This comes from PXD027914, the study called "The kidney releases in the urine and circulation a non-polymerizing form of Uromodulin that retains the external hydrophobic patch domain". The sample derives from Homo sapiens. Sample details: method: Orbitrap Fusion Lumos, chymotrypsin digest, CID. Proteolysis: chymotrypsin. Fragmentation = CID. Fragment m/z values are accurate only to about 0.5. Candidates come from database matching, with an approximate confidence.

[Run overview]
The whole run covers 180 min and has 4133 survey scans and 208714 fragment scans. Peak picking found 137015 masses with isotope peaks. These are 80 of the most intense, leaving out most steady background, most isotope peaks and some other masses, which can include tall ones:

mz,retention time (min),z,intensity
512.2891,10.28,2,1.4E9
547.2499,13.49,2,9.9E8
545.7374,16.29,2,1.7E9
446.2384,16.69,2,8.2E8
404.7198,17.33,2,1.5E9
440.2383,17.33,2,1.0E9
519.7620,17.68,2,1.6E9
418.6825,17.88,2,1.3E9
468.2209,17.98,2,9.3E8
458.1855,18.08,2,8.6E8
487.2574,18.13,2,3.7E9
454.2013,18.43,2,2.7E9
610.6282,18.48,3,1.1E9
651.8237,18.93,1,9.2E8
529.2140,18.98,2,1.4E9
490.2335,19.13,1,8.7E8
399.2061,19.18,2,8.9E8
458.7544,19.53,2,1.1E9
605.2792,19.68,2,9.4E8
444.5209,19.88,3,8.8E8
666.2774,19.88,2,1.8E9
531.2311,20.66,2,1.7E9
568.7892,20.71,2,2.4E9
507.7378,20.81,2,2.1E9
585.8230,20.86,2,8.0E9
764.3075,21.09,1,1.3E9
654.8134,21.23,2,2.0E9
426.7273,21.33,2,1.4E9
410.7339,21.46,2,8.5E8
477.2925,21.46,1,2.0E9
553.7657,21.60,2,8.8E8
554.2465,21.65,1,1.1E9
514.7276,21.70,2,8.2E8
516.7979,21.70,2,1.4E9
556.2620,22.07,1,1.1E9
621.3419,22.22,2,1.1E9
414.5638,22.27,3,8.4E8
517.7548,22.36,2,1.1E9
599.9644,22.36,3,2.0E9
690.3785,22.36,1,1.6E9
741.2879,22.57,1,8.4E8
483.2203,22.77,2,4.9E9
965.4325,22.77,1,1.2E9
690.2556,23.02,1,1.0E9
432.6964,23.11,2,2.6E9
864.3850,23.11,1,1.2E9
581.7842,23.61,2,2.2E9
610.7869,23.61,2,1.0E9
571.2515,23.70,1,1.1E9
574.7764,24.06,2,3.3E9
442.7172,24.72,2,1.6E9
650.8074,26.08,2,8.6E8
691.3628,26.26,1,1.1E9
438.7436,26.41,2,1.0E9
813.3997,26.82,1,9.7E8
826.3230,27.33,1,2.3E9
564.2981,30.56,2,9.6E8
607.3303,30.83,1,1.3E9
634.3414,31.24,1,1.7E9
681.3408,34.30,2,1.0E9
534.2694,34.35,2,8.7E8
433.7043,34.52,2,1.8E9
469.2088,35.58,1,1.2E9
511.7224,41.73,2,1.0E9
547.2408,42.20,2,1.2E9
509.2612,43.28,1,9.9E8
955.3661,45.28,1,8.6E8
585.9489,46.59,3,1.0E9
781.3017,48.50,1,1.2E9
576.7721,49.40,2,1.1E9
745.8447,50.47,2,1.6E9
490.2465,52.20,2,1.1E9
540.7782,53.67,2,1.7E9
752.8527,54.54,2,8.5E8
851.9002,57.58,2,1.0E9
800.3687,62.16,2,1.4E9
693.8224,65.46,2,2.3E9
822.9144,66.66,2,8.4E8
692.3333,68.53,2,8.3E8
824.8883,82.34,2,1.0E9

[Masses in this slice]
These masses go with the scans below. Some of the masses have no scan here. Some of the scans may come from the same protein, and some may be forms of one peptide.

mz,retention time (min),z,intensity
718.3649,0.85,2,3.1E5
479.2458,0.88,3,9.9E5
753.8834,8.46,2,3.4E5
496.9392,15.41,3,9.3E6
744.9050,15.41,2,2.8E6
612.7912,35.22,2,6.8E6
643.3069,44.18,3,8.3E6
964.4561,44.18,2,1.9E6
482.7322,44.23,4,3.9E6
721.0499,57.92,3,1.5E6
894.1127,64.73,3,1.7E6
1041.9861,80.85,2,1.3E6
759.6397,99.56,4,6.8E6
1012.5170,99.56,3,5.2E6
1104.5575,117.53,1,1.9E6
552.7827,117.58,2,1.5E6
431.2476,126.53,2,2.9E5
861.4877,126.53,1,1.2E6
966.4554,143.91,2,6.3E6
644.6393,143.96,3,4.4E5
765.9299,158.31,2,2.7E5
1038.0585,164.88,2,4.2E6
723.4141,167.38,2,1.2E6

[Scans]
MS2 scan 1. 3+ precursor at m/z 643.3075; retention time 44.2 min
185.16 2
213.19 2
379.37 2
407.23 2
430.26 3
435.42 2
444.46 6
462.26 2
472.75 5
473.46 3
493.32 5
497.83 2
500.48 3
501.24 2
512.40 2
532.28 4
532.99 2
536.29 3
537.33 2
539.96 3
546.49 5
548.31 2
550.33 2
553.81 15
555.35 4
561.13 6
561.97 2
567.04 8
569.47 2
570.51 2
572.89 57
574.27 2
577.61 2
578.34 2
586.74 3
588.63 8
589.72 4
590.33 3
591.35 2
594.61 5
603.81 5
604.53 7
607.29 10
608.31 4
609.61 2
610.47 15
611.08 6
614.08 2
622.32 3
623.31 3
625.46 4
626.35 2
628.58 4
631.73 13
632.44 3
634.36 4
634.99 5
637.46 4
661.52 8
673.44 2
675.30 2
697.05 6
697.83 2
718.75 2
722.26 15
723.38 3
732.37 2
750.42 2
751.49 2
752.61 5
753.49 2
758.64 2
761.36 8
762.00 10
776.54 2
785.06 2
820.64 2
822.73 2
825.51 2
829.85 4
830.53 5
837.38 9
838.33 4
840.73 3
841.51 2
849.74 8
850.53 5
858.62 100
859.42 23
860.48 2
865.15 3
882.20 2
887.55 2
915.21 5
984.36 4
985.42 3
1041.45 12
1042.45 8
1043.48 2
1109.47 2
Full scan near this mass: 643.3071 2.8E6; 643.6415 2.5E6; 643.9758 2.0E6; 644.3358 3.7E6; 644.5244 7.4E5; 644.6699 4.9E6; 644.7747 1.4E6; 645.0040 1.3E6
Fragment matches: y4 (493.32); y5 +N (607.29); y6 +D (722.26); y7 +D (837.38); y8 +F (984.36); y9 +G (1041.45); y13++ (761.36); y14++ +H (829.85); y14+++ (553.81); y15++ +G (858.62); y15+++ (572.89); y16+++ +I (610.47); b5 (536.29); b7 +IT (750.42); b8 +H (887.55); b9++ +G (472.75); b11++ +FD (603.81); b7-H2O (732.37); y15-NH3+++ or y15-H2O+++ (567.04); y11-NH3++ or y11-H2O++ (631.73); b5 13C (537.33); y5 13C (608.31); y6 13C (723.38); y7 13C (838.33); y8 13C (985.42); y9 13C (1042.45)
Best hit: VIGHEITHGFDDNGRNF (0.99)

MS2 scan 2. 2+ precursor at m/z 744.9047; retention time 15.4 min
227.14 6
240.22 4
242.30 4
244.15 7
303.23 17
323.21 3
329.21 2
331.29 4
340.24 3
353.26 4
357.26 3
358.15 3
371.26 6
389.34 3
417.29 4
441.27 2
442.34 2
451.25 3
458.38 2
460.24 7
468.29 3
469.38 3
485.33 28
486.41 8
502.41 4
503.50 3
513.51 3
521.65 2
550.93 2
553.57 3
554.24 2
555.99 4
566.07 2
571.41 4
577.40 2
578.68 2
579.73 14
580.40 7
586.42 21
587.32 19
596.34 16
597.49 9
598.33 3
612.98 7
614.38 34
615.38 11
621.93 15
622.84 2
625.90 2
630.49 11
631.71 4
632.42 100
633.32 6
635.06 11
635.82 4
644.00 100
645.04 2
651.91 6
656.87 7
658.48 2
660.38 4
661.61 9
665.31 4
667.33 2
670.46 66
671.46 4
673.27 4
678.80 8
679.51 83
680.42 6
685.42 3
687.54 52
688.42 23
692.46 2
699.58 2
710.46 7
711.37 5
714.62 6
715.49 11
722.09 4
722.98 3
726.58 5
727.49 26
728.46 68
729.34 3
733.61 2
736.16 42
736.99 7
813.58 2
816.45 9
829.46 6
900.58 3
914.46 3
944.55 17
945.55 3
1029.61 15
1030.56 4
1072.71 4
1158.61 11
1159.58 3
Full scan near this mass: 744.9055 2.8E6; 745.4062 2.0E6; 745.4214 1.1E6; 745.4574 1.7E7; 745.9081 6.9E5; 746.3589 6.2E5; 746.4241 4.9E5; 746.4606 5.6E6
Fragment matches: y3 +KAL (331.29); y4 +E (460.24); y6 +AE (660.38); y7 +R (816.45); y8 +K (944.55); y9 +K (1072.71); y12++ +AET (687.54); b4 (417.29); b6 +KK (673.27); b7 +R (829.46); b8 +A (900.58); b9 +E (1029.61); b10 +E (1158.61); b10++ (579.73); b11++ +K (644.00); b12++ +A (679.51); p-H2O++ (736.16); y8 13C (945.55); b9 13C (1030.56); b10 13C (1159.58)
Best hit: DAETKKRAEEKAL (0.99)

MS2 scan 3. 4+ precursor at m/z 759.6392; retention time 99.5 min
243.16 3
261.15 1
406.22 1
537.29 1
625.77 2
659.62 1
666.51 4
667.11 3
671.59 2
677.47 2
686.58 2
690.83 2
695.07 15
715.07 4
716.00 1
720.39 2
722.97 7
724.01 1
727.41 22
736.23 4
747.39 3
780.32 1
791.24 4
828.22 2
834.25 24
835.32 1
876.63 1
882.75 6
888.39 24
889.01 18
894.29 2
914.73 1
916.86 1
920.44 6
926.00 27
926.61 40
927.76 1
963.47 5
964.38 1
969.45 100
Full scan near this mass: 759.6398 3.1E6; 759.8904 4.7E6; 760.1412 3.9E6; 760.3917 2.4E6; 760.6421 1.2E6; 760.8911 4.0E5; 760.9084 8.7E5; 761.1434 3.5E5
Fragment matches: y5 (666.51); b13++ (736.23); b22+++ (834.25); b23+++ +Y (888.39); b24+++ +L (926.00); y2-H2O (243.16)
Best hit: AIKERIGYPDDIVSNDNKLNNEYLEL (0.90)

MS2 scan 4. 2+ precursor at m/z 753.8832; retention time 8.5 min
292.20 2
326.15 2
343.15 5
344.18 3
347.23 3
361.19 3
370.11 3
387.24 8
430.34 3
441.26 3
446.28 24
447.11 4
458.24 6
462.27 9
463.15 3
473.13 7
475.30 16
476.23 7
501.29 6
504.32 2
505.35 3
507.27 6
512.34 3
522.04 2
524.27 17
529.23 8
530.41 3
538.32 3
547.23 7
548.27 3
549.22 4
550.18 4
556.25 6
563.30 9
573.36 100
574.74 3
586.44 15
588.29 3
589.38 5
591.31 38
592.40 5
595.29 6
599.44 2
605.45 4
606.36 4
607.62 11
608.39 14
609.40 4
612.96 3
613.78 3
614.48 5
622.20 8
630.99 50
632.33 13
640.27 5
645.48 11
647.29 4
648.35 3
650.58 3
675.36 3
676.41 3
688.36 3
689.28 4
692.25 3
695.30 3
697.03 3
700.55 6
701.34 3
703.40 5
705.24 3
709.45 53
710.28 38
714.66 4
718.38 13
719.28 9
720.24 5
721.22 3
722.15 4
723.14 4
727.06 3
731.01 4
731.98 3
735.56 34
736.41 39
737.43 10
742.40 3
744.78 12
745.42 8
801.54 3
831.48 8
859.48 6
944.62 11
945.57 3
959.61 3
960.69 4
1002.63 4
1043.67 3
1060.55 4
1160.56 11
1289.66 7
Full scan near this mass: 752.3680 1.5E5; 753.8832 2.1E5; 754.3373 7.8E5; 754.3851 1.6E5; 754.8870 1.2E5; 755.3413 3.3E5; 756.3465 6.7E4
Fragment matches: y3 +EKA (347.23); y5 +AE (547.23); y6 +R (703.40); y7 +K (831.48); y8 +K (959.61); y9 +T (1060.55); y11++ +AE (630.99); b10 (1160.56); b11 +E (1289.66); b11++ (645.48); b12++ +K (709.45); y4-H2O (458.24); y5-H2O (529.23); y10-H2O++ (586.44); p-H2O++ (744.78); y5-H2O 13C (530.41)
Best hit: MDAETKKRAEEKA (0.99)

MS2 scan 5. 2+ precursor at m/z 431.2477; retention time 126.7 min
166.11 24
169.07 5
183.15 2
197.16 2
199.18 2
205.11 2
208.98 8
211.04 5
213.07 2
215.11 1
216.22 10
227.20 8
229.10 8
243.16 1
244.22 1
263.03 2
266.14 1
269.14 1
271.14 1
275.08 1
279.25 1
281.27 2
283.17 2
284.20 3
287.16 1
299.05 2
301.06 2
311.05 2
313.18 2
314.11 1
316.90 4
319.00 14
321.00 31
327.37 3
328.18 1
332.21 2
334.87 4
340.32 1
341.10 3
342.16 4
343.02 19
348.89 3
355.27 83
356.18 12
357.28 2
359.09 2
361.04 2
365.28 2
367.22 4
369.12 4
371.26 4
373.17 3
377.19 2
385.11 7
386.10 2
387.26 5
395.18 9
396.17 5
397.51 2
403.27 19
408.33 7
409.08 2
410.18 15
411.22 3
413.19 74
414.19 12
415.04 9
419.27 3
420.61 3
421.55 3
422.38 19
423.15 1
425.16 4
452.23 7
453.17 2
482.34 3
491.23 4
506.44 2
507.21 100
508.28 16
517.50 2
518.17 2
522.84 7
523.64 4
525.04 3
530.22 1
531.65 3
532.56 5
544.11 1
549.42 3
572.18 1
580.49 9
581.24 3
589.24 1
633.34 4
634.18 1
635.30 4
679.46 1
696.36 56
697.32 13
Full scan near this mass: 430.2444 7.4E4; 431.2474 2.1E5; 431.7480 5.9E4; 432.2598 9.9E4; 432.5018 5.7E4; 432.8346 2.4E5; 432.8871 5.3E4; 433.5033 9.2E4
Fragment matches: y1 +F (166.11); y3 +PF (410.18); y4 +P (507.21); y5 +Q (635.30); b2 +IL (227.20); b3 +Q (355.27); b4 +P (452.23); b6 +PF (696.36); a2 (199.18); p-H2O++ (422.38); b3 13C (356.18); y3 13C (411.22); b4 13C (453.17); y4 13C (508.28); b6 13C (697.32)
Best hit: ILQPPFF (0.99)

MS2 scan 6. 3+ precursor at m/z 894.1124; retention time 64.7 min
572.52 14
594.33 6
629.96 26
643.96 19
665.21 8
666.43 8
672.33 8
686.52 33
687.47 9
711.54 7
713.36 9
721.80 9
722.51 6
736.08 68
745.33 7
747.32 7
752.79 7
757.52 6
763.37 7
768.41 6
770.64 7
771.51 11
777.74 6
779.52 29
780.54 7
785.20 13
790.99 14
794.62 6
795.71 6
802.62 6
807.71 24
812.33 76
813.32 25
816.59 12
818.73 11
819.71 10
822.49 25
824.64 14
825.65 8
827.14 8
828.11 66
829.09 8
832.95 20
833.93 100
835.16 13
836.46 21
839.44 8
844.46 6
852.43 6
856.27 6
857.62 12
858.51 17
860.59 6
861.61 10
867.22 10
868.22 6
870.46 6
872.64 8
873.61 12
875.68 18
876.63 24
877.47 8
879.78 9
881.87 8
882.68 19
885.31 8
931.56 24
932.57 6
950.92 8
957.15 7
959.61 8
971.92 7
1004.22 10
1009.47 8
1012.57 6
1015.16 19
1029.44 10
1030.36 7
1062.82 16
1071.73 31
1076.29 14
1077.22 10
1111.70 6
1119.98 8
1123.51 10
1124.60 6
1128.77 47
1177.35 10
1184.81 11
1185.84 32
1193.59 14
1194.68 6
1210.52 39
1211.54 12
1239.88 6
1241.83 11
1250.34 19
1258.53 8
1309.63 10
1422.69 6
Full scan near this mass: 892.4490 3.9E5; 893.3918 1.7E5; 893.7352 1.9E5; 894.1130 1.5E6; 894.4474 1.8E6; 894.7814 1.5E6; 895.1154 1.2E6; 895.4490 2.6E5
Fragment matches: y8 (1009.47); y9 +N (1123.51); y10 +S (1210.52); y11 +V (1309.63); y12 +I (1422.69); y15++ +PDD (875.68); y16++ +Y (957.15); y20++ (1184.81); y21+++ +K (832.95); b6 (711.54); b7 +G (768.41); b8 +Y (931.56); b10++ +PD (572.52); b11 +D (1258.53); b11++ (629.96); b12++ +I (686.52); b13++ +V (736.08); b14++ +S (779.52); b15++ +N (836.46); b17++ +DN (950.92); b18++ +K (1015.16); b19++ +L (1071.73); b20++ +N (1128.77); b21++ +N (1185.84); b22++ +E (1250.34); b22+++ (833.93); y6-NH3 (763.37); b8 13C (932.57); y9 13C (1124.60); y10 13C (1211.54)
Best hit: AIKERIGYPDDIVSNDNKLNNEY (0.99)

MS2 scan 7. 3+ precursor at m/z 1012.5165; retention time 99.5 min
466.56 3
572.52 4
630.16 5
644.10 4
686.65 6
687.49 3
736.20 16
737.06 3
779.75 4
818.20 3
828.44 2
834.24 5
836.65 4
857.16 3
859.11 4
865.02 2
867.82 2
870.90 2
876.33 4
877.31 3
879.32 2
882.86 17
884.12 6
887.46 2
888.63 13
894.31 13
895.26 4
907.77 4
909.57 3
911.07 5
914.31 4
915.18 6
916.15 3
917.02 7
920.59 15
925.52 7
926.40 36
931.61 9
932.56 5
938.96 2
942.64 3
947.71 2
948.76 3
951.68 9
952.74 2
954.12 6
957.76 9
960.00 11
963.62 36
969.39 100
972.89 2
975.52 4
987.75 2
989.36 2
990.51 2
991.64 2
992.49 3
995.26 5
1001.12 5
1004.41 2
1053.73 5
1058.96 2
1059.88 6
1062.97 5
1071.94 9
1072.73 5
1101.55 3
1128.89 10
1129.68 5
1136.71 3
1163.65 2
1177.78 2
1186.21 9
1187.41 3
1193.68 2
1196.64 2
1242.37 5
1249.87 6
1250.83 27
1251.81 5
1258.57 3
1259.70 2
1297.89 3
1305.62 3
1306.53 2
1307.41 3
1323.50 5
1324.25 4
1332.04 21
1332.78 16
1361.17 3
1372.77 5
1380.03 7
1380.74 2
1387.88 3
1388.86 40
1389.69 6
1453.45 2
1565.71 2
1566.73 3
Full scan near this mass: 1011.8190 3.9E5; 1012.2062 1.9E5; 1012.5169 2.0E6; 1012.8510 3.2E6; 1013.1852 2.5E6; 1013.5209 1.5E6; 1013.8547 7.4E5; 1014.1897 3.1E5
Compared with scan 6, the neutral mass is about 355.21 Da heavier. Recurring here: that scan's b8, b11, b13++, b19++ and b20++. Shifted by that mass: that scan's y10 to 1565.71 (y13 here).
Fragment matches: y13 (1565.71); b8 (931.61); b11 +PDD (1258.57); b13++ +IV (736.20); b19++ (1071.94); b20++ +N (1128.89); b23++ +NEY (1332.04); y7 or b16++ (894.31); b8 13C (932.56); b11 13C (1259.70)
Best hit: AIKERIGYPDDIVSNDNKLNNEYLEL (0.99)

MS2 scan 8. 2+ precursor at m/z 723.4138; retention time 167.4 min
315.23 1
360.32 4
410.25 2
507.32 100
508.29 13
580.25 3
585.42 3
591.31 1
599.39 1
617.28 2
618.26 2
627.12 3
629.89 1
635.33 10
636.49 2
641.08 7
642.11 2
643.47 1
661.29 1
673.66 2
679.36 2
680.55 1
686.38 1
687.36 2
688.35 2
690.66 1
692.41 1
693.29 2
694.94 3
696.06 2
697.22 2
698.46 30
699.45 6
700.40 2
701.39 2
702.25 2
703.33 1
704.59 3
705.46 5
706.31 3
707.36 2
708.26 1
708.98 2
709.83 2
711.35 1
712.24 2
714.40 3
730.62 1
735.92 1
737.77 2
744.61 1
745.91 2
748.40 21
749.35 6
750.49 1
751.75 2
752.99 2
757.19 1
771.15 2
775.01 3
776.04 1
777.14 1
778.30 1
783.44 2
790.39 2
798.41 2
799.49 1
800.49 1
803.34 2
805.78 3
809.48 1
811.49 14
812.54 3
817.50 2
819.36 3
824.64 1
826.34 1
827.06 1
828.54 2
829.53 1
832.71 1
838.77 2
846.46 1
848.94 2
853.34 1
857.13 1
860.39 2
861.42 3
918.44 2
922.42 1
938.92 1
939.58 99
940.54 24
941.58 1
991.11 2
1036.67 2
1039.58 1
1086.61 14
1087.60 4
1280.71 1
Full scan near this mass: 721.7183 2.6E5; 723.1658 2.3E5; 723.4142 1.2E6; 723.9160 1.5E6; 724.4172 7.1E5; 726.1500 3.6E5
Compared with scan 5, the neutral mass is about 584.33 Da heavier. The peaks in common include that scan's y3, y4 and y5. Shifted by that mass: that scan's b2 to 811.49 (b8 here), b3 to 939.58 (b9 here).
Fragment matches: y3 +PFF (410.25); y4 +P (507.32); y5 +Q (635.33); y6 +L (748.40); y7 +I (861.42); y8 +G (918.44); y10 +PA (1086.61); b3 +IVF (360.32); b6 +PAG (585.42); b7 +I (698.46); b8 +L (811.49); b9 +Q (939.58); p-H2O++ (714.40); y4 13C (508.29); y5 13C (636.49); b7 13C (699.45); y6 13C (749.35); b8 13C (812.54); b9 13C (940.54); y10 13C (1087.60)
Best hit: IVFPAGILQPPFF (0.99)

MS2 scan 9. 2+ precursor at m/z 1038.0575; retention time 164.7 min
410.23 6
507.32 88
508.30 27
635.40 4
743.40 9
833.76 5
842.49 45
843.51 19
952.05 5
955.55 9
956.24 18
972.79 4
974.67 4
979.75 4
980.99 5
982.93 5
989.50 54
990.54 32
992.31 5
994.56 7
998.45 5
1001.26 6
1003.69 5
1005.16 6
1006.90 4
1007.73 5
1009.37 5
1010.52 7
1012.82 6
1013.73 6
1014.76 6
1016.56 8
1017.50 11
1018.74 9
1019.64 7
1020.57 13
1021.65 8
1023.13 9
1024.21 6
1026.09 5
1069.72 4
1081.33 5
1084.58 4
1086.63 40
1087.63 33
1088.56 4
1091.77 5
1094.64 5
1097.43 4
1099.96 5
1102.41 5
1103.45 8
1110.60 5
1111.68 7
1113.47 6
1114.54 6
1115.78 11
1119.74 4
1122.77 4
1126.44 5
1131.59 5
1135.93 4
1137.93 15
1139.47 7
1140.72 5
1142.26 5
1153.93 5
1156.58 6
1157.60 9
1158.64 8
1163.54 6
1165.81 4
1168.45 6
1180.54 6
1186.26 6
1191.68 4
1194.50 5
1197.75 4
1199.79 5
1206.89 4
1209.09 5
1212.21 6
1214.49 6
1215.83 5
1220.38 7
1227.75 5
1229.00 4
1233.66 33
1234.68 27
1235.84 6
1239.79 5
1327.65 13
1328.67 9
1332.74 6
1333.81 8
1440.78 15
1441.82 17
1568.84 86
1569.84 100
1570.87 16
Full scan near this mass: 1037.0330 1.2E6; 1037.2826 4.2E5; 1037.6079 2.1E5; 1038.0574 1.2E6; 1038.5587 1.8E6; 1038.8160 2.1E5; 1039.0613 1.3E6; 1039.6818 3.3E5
Relative to scan 8, this peptide measures about 629.29 Da heavier. The peaks in common include scan 8's y3, y4, y5 and y10. Moved by the same mass: scan 8's b7 to 1327.65 (b13 here), b8 to 1440.78 (b14 here), b9 to 1568.84 (b15 here).
Fragment matches: y3 +PFF (410.23); y4 +P (507.32); y5 +Q (635.40); y9 (989.50); y10 +P (1086.63); y11 +F (1233.66); y12 +V (1332.74); y18++ (994.56); b7 (743.40); b8 +V (842.49); b11 +FPA (1157.60); b13 +GI (1327.65); b14 +L (1440.78); b15 +Q (1568.84); b18++ +PPF (955.55); y4 13C (508.30); y9 13C (990.54); y10 13C (1087.63); y11 13C (1234.68); b13 13C (1328.67); b15 13C (1569.84)
Best hit: SSGRNQIVFPAGILQPPFF (0.99)

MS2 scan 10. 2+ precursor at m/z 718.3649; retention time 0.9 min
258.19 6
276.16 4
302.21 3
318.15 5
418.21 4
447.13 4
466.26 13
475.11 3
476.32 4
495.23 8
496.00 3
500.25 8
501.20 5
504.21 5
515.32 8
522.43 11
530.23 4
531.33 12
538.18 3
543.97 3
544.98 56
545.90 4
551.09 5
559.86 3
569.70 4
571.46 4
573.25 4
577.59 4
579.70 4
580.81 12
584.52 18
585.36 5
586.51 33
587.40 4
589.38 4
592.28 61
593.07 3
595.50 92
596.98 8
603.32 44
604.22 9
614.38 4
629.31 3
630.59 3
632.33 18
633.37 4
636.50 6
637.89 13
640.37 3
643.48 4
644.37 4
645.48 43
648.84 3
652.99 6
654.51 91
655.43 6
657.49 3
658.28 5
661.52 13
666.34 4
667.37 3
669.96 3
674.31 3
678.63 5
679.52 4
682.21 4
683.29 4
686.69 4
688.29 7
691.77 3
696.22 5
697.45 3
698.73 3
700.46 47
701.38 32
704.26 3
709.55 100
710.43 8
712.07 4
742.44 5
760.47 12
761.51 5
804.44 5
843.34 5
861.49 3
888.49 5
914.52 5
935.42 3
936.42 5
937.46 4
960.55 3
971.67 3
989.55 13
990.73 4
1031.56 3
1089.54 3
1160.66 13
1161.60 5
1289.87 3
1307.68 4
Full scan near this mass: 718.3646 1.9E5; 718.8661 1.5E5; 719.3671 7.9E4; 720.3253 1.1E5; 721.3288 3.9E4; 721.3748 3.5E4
Against scan 4, the neutral mass is about 71.04 Da lighter. Recurring here: scan 4's b10 and b11++. Moved by the same mass: scan 4's y3 to 276.16 (y2 here), y5 to 476.32 (y4 here), y6 to 632.33 (y5 here), y7 to 760.47 (y6 here), y8 to 888.49 (y7 here).
Fragment matches: y2 +EK (276.16); y4 +AE (476.32); y5 +R (632.33); y6 +K (760.47); y7 +K (888.49); y8 +T (989.55); y8++ (495.23); y10++ +AE (595.50); b3 +MDA (318.15); b4 +E (447.13); b7 +TKK (804.44); b8 +R (960.55); b9 +A (1031.56); b10 +E (1160.66); b10++ (580.81); b11++ +E (645.48); y2-H2O (258.19); y5-H2O (614.38); y6-H2O (742.44); y8-H2O (971.67); y10-H2O++ (586.51); b5-H2O (530.23); b6-H2O (658.28); p-H2O++ (709.55); y5 13C (633.37); y6 13C (761.51); y8 13C (990.73); b10 13C (1161.60)
Best hit: MDAETKKRAEEK (0.99)

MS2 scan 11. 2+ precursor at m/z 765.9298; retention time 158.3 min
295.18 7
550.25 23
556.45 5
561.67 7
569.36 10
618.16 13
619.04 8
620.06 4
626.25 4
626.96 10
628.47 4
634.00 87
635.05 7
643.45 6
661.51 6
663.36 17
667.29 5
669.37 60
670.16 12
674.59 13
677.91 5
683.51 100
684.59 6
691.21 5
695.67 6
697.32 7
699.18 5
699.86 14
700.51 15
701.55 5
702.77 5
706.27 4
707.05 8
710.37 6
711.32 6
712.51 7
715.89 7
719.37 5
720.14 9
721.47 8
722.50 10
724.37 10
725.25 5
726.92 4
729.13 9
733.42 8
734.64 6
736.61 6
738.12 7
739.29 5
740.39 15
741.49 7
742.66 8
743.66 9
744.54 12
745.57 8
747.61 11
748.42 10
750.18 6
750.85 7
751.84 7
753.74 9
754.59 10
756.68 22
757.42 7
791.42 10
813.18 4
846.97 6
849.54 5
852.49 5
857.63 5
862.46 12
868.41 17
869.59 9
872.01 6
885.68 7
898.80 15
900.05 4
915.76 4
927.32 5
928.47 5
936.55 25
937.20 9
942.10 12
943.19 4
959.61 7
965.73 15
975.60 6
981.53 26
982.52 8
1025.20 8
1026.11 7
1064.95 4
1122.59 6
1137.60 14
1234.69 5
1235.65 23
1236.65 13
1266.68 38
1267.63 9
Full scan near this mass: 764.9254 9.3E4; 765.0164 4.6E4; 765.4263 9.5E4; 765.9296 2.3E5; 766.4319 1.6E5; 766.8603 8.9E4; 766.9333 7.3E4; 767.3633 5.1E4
Fragment matches: y4 (550.25); y5 +I (663.36); y6 +Q (791.42); y7 +A (862.46); y8 +I (975.60); b6 (669.37); b7 +A (740.39); b8 +Q (868.41); b9 +I (981.53); b10 +R (1137.60); b10++ (569.36); b11 +E (1266.68); b11++ (634.00); b12++ +V (683.51); b7 13C (741.49); b8 13C (869.59); b9 13C (982.52); b11 13C (1267.63)
Best hit: VVEDLIAQIREVF (0.99)

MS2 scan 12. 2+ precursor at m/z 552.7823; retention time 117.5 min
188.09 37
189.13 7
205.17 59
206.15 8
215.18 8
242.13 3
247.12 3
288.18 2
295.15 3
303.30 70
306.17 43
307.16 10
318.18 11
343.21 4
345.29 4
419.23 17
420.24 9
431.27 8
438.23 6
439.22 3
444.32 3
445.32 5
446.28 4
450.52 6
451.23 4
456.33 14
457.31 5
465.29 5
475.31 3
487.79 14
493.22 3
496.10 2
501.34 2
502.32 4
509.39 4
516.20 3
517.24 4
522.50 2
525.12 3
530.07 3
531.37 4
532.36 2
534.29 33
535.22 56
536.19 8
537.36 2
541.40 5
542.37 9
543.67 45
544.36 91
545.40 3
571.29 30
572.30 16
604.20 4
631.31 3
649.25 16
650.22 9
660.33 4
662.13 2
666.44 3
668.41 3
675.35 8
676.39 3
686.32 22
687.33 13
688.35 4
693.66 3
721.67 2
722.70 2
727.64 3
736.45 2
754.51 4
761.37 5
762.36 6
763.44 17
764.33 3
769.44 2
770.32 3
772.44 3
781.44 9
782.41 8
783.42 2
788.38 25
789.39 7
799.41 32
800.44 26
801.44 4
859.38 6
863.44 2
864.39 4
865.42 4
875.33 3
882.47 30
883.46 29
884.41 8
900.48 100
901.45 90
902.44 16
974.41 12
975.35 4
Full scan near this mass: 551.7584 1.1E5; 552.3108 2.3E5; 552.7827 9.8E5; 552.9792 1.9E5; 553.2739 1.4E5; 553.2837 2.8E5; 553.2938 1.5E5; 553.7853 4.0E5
Fragment matches: y1 +W (205.17); y2 +T (306.17); y3 +L (419.23); y4 +D (534.29); y5 +D (649.25); y6 +L (762.36); y7 +T (863.44); b2 +IQ (242.13); b3 +T (343.21); b4 +L (456.33); b5 +D (571.29); b6 +D (686.32); b7 +L (799.41); b8 +T (900.48); y2-H2O (288.18); y5-H2O (631.31); y8-NH3 (974.41); b4-H2O (438.23); b6-H2O (668.41); b7-H2O (781.44); b8-H2O (882.47); p-H2O++ (543.67); b4 13C (457.31); b6 13C (687.33); y8-NH3 13C (975.35)
Best hit: IQTLDDLTW (0.99)

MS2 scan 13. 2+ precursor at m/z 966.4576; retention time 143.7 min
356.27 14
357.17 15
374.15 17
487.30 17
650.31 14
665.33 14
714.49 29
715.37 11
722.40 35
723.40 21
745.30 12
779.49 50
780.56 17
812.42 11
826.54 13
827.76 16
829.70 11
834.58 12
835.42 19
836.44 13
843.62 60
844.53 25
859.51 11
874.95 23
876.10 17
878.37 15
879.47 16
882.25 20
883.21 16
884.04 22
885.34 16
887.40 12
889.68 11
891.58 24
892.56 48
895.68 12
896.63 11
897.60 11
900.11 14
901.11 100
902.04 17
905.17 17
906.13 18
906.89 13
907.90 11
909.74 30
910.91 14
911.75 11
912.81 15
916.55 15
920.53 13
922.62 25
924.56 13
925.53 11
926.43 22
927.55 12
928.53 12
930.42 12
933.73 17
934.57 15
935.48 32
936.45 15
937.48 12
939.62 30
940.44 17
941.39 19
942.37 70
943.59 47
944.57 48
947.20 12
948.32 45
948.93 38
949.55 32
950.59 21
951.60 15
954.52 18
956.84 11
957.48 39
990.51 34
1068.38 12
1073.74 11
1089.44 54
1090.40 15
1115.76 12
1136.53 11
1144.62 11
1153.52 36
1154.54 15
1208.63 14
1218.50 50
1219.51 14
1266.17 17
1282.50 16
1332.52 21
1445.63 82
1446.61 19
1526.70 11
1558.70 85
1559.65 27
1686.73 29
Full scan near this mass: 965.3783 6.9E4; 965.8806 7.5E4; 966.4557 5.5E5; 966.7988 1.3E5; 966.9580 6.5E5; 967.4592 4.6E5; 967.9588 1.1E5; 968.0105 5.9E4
Fragment matches: y3 +QNL (374.15); y4 +I (487.30); y6 +NI (714.49); y7 +E (843.62); y8 +F (990.51); y9 +Y (1153.52); y10 +E (1282.50); y12 +ED (1526.70); y14++ +YK (909.74); b5 (650.31); b6 +E (779.49); b7 +Y (942.37); b8 +F (1089.44); b9 +E (1218.50); b10 +N (1332.52); b11 +I (1445.63); b12 +I (1558.70); b13 +Q (1686.73); b14++ +N (901.11); y3-H2O (356.27); y3-NH3 (357.17); y9-NH3 (1136.53); p-H2O++ (957.48); y6 13C (715.37); b6 13C (780.56); y7 13C (844.53); b8 13C (1090.40); y9 13C (1154.54); b9 13C (1219.51); b11 13C (1446.61); b12 13C (1559.65)
Best hit: NYKEDEYFENIIQNL (0.99)

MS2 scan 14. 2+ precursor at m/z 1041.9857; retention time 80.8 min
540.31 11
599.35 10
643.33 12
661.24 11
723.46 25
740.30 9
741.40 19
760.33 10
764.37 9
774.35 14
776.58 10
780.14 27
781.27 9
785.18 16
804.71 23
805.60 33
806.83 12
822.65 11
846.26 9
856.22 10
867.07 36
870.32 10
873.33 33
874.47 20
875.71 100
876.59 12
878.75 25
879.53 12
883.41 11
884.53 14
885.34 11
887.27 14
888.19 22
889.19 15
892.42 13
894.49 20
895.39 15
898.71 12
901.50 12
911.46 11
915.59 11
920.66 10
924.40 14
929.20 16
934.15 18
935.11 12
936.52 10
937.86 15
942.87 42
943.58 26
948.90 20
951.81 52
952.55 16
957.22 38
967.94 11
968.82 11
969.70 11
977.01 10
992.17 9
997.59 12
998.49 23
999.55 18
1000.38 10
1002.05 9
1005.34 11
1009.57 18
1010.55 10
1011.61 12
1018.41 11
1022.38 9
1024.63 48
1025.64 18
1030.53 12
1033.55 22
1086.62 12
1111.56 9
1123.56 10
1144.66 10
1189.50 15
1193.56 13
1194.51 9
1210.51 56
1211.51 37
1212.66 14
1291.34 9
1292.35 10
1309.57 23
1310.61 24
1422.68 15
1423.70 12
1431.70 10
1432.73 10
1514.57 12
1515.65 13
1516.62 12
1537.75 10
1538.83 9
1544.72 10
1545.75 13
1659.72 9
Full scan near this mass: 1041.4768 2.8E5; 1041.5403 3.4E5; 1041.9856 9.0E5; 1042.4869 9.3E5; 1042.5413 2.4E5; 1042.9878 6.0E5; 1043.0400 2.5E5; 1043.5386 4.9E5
Against scan 6, the neutral mass is about 597.36 Da lighter. Recurring here: that scan's y8, y9, y10, y11, y12, y15++ and y16++. Shifted by that mass, divided by the ion's charge: scan 6's b11 to 661.24 (b6 here), b22++ to 951.81 (b17++ here).
Fragment matches: y7 (894.49); y8 +D (1009.57); y9 +N (1123.56); y10 +S (1210.51); y11 +V (1309.57); y12 +I (1422.68); y13 +D (1537.75); y15++ +PD (875.71); y16++ +Y (957.22); b6 (661.24); b7 +I (774.35); b8 +V (873.33); b11 +SND (1189.50); b13 +NK (1431.70); b14 +L (1544.72); b17++ +NNE (951.81); b6-H2O (643.33); b8 13C (874.47); y8 13C (1010.55); y10 13C (1211.51); y12 13C (1423.70); b13 13C (1432.73); y13 13C (1538.83)
Best hit: IGYPDDIVSNDNKLNNEY (0.99)

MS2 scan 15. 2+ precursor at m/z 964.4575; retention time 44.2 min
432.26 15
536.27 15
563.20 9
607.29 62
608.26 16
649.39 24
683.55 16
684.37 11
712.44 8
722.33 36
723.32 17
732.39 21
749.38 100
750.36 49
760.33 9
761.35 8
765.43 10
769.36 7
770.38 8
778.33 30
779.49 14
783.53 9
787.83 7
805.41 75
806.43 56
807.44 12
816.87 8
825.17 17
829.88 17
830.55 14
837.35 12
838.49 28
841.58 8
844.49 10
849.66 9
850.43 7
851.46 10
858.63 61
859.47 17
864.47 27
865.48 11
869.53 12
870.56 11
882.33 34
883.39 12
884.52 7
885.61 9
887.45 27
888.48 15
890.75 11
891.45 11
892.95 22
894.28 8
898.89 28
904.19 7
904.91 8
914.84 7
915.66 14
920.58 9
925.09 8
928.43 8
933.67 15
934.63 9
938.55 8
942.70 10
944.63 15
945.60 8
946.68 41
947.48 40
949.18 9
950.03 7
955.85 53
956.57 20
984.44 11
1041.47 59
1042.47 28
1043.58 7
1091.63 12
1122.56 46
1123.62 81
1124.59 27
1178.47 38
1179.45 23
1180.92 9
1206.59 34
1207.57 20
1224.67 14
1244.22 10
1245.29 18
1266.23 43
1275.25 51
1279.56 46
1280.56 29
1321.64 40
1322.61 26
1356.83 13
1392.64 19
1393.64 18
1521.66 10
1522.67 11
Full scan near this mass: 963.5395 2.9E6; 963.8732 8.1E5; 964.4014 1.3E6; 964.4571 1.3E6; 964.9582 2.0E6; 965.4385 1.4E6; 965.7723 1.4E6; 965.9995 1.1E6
The same neutral mass as scan 1, at another charge and at about the same time. The peaks in common include that scan's b8, y5, y6, y7, y8, y9, y14++ and y15++.
Fragment matches: y5 (607.29); y6 +D (722.33); y7 +D (837.35); y8 +F (984.44); y9 +G (1041.47); y10 +H (1178.47); y11 +T (1279.56); y12 +I (1392.64); y13 +E (1521.66); y14++ +H (829.88); y15++ +G (858.63); y16++ +I (914.84); b5 (536.27); b6 +I (649.39); b8 +TH (887.45); b9 +G (944.63); b10 +F (1091.63); b11 +D (1206.59); b12 +D (1321.64); b7-H2O (732.39); b8-H2O (869.53); p-H2O++ (955.85); y5 13C (608.26); y6 13C (723.32); b8 13C (888.48); b9 13C (945.60); y9 13C (1042.47); y10 13C (1179.45); b11 13C (1207.57); y11 13C (1280.56); b12 13C (1322.61); y12 13C (1393.64); y13 13C (1522.67)
Best hit: VIGHEITHGFDDNGRNF (0.99)

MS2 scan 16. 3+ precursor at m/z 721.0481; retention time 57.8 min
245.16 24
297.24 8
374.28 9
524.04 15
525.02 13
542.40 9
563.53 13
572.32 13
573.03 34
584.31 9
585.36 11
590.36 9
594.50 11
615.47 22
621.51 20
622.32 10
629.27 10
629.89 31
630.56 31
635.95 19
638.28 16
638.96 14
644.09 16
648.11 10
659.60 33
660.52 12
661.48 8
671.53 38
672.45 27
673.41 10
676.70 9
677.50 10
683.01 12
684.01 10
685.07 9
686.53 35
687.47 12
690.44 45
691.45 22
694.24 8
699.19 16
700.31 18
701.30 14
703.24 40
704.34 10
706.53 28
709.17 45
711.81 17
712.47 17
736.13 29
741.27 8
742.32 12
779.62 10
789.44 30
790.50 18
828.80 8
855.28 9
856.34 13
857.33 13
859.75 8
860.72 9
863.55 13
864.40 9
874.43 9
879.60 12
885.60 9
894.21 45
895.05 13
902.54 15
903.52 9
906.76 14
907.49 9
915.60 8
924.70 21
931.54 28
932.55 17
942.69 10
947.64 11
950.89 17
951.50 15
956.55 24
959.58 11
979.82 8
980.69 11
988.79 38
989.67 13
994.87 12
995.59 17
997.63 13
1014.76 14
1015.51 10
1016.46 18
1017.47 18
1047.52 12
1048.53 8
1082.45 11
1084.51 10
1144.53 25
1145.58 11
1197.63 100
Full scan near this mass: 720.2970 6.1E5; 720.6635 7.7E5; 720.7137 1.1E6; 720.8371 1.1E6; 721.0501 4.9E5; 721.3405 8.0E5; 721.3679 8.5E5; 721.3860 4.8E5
Fragment matches: y3 +NKL (374.28); y6 +SND (690.44); y7 +V (789.44); y8 +I (902.54); y11++ +PDD (615.47); y16++ (924.70); y17++ +K (988.79); y17+++ (659.60); b8 (931.54); b10++ +PD (572.32); b11++ +D (629.89); b12++ +I (686.53); b13++ +V (736.13); b14++ +S (779.62); b16++ +ND (894.21); y16-H2O++ (915.60); y6 13C (691.45); y7 13C (790.50); y8 13C (903.52); b8 13C (932.55)
Best hit: AIKERIGYPDDIVSNDNKL as its M+1 isotope (0.99)

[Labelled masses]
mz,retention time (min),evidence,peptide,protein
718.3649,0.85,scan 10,MDAETKKRAEEK,MME
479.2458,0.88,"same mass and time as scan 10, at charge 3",MDAETKKRAEEK,MME
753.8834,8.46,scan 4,MDAETKKRAEEKA,MME
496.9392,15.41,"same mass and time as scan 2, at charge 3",DAETKKRAEEKAL,MME
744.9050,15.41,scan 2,DAETKKRAEEKAL,MME
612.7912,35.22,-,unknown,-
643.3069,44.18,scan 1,VIGHEITHGFDDNGRNF,MME (or a close relative)
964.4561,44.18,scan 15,VIGHEITHGFDDNGRNF,MME (or a close relative)
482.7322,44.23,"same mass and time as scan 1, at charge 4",VIGHEITHGFDDNGRNF,MME (or a close relative)
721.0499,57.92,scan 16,AIKERIGYPDDIVSNDNKL as its M+1 isotope,MME
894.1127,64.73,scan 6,AIKERIGYPDDIVSNDNKLNNEY,MME
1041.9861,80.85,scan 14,IGYPDDIVSNDNKLNNEY,MME
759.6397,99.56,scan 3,AIKERIGYPDDIVSNDNKLNNEYLEL,MME
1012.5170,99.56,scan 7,AIKERIGYPDDIVSNDNKLNNEYLEL,MME
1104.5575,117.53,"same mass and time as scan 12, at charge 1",IQTLDDLTW,MME
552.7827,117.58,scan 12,IQTLDDLTW,MME
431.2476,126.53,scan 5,ILQPPFF,MME (or a close relative)
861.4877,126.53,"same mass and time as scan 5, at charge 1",ILQPPFF,MME (or a close relative)
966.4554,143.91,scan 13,NYKEDEYFENIIQNL,MME
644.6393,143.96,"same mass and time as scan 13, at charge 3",NYKEDEYFENIIQNL,MME
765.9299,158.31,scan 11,VVEDLIAQIREVF,MME
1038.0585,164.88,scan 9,SSGRNQIVFPAGILQPPFF,MME
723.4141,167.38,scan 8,IVFPAGILQPPFF,MME (or a close relative)

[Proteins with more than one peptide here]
- Scans 1, 2, 3, 4, 5, 6, 7, 8, 9, 10, 11, 12, 13, 14, 15 and 16: 14 peptides of Neprilysin (MME, P08473). These scans cover residues 439-515, 547-565 and 581-597 of its 750 residues. 3 of the peptides could also come from a close relative.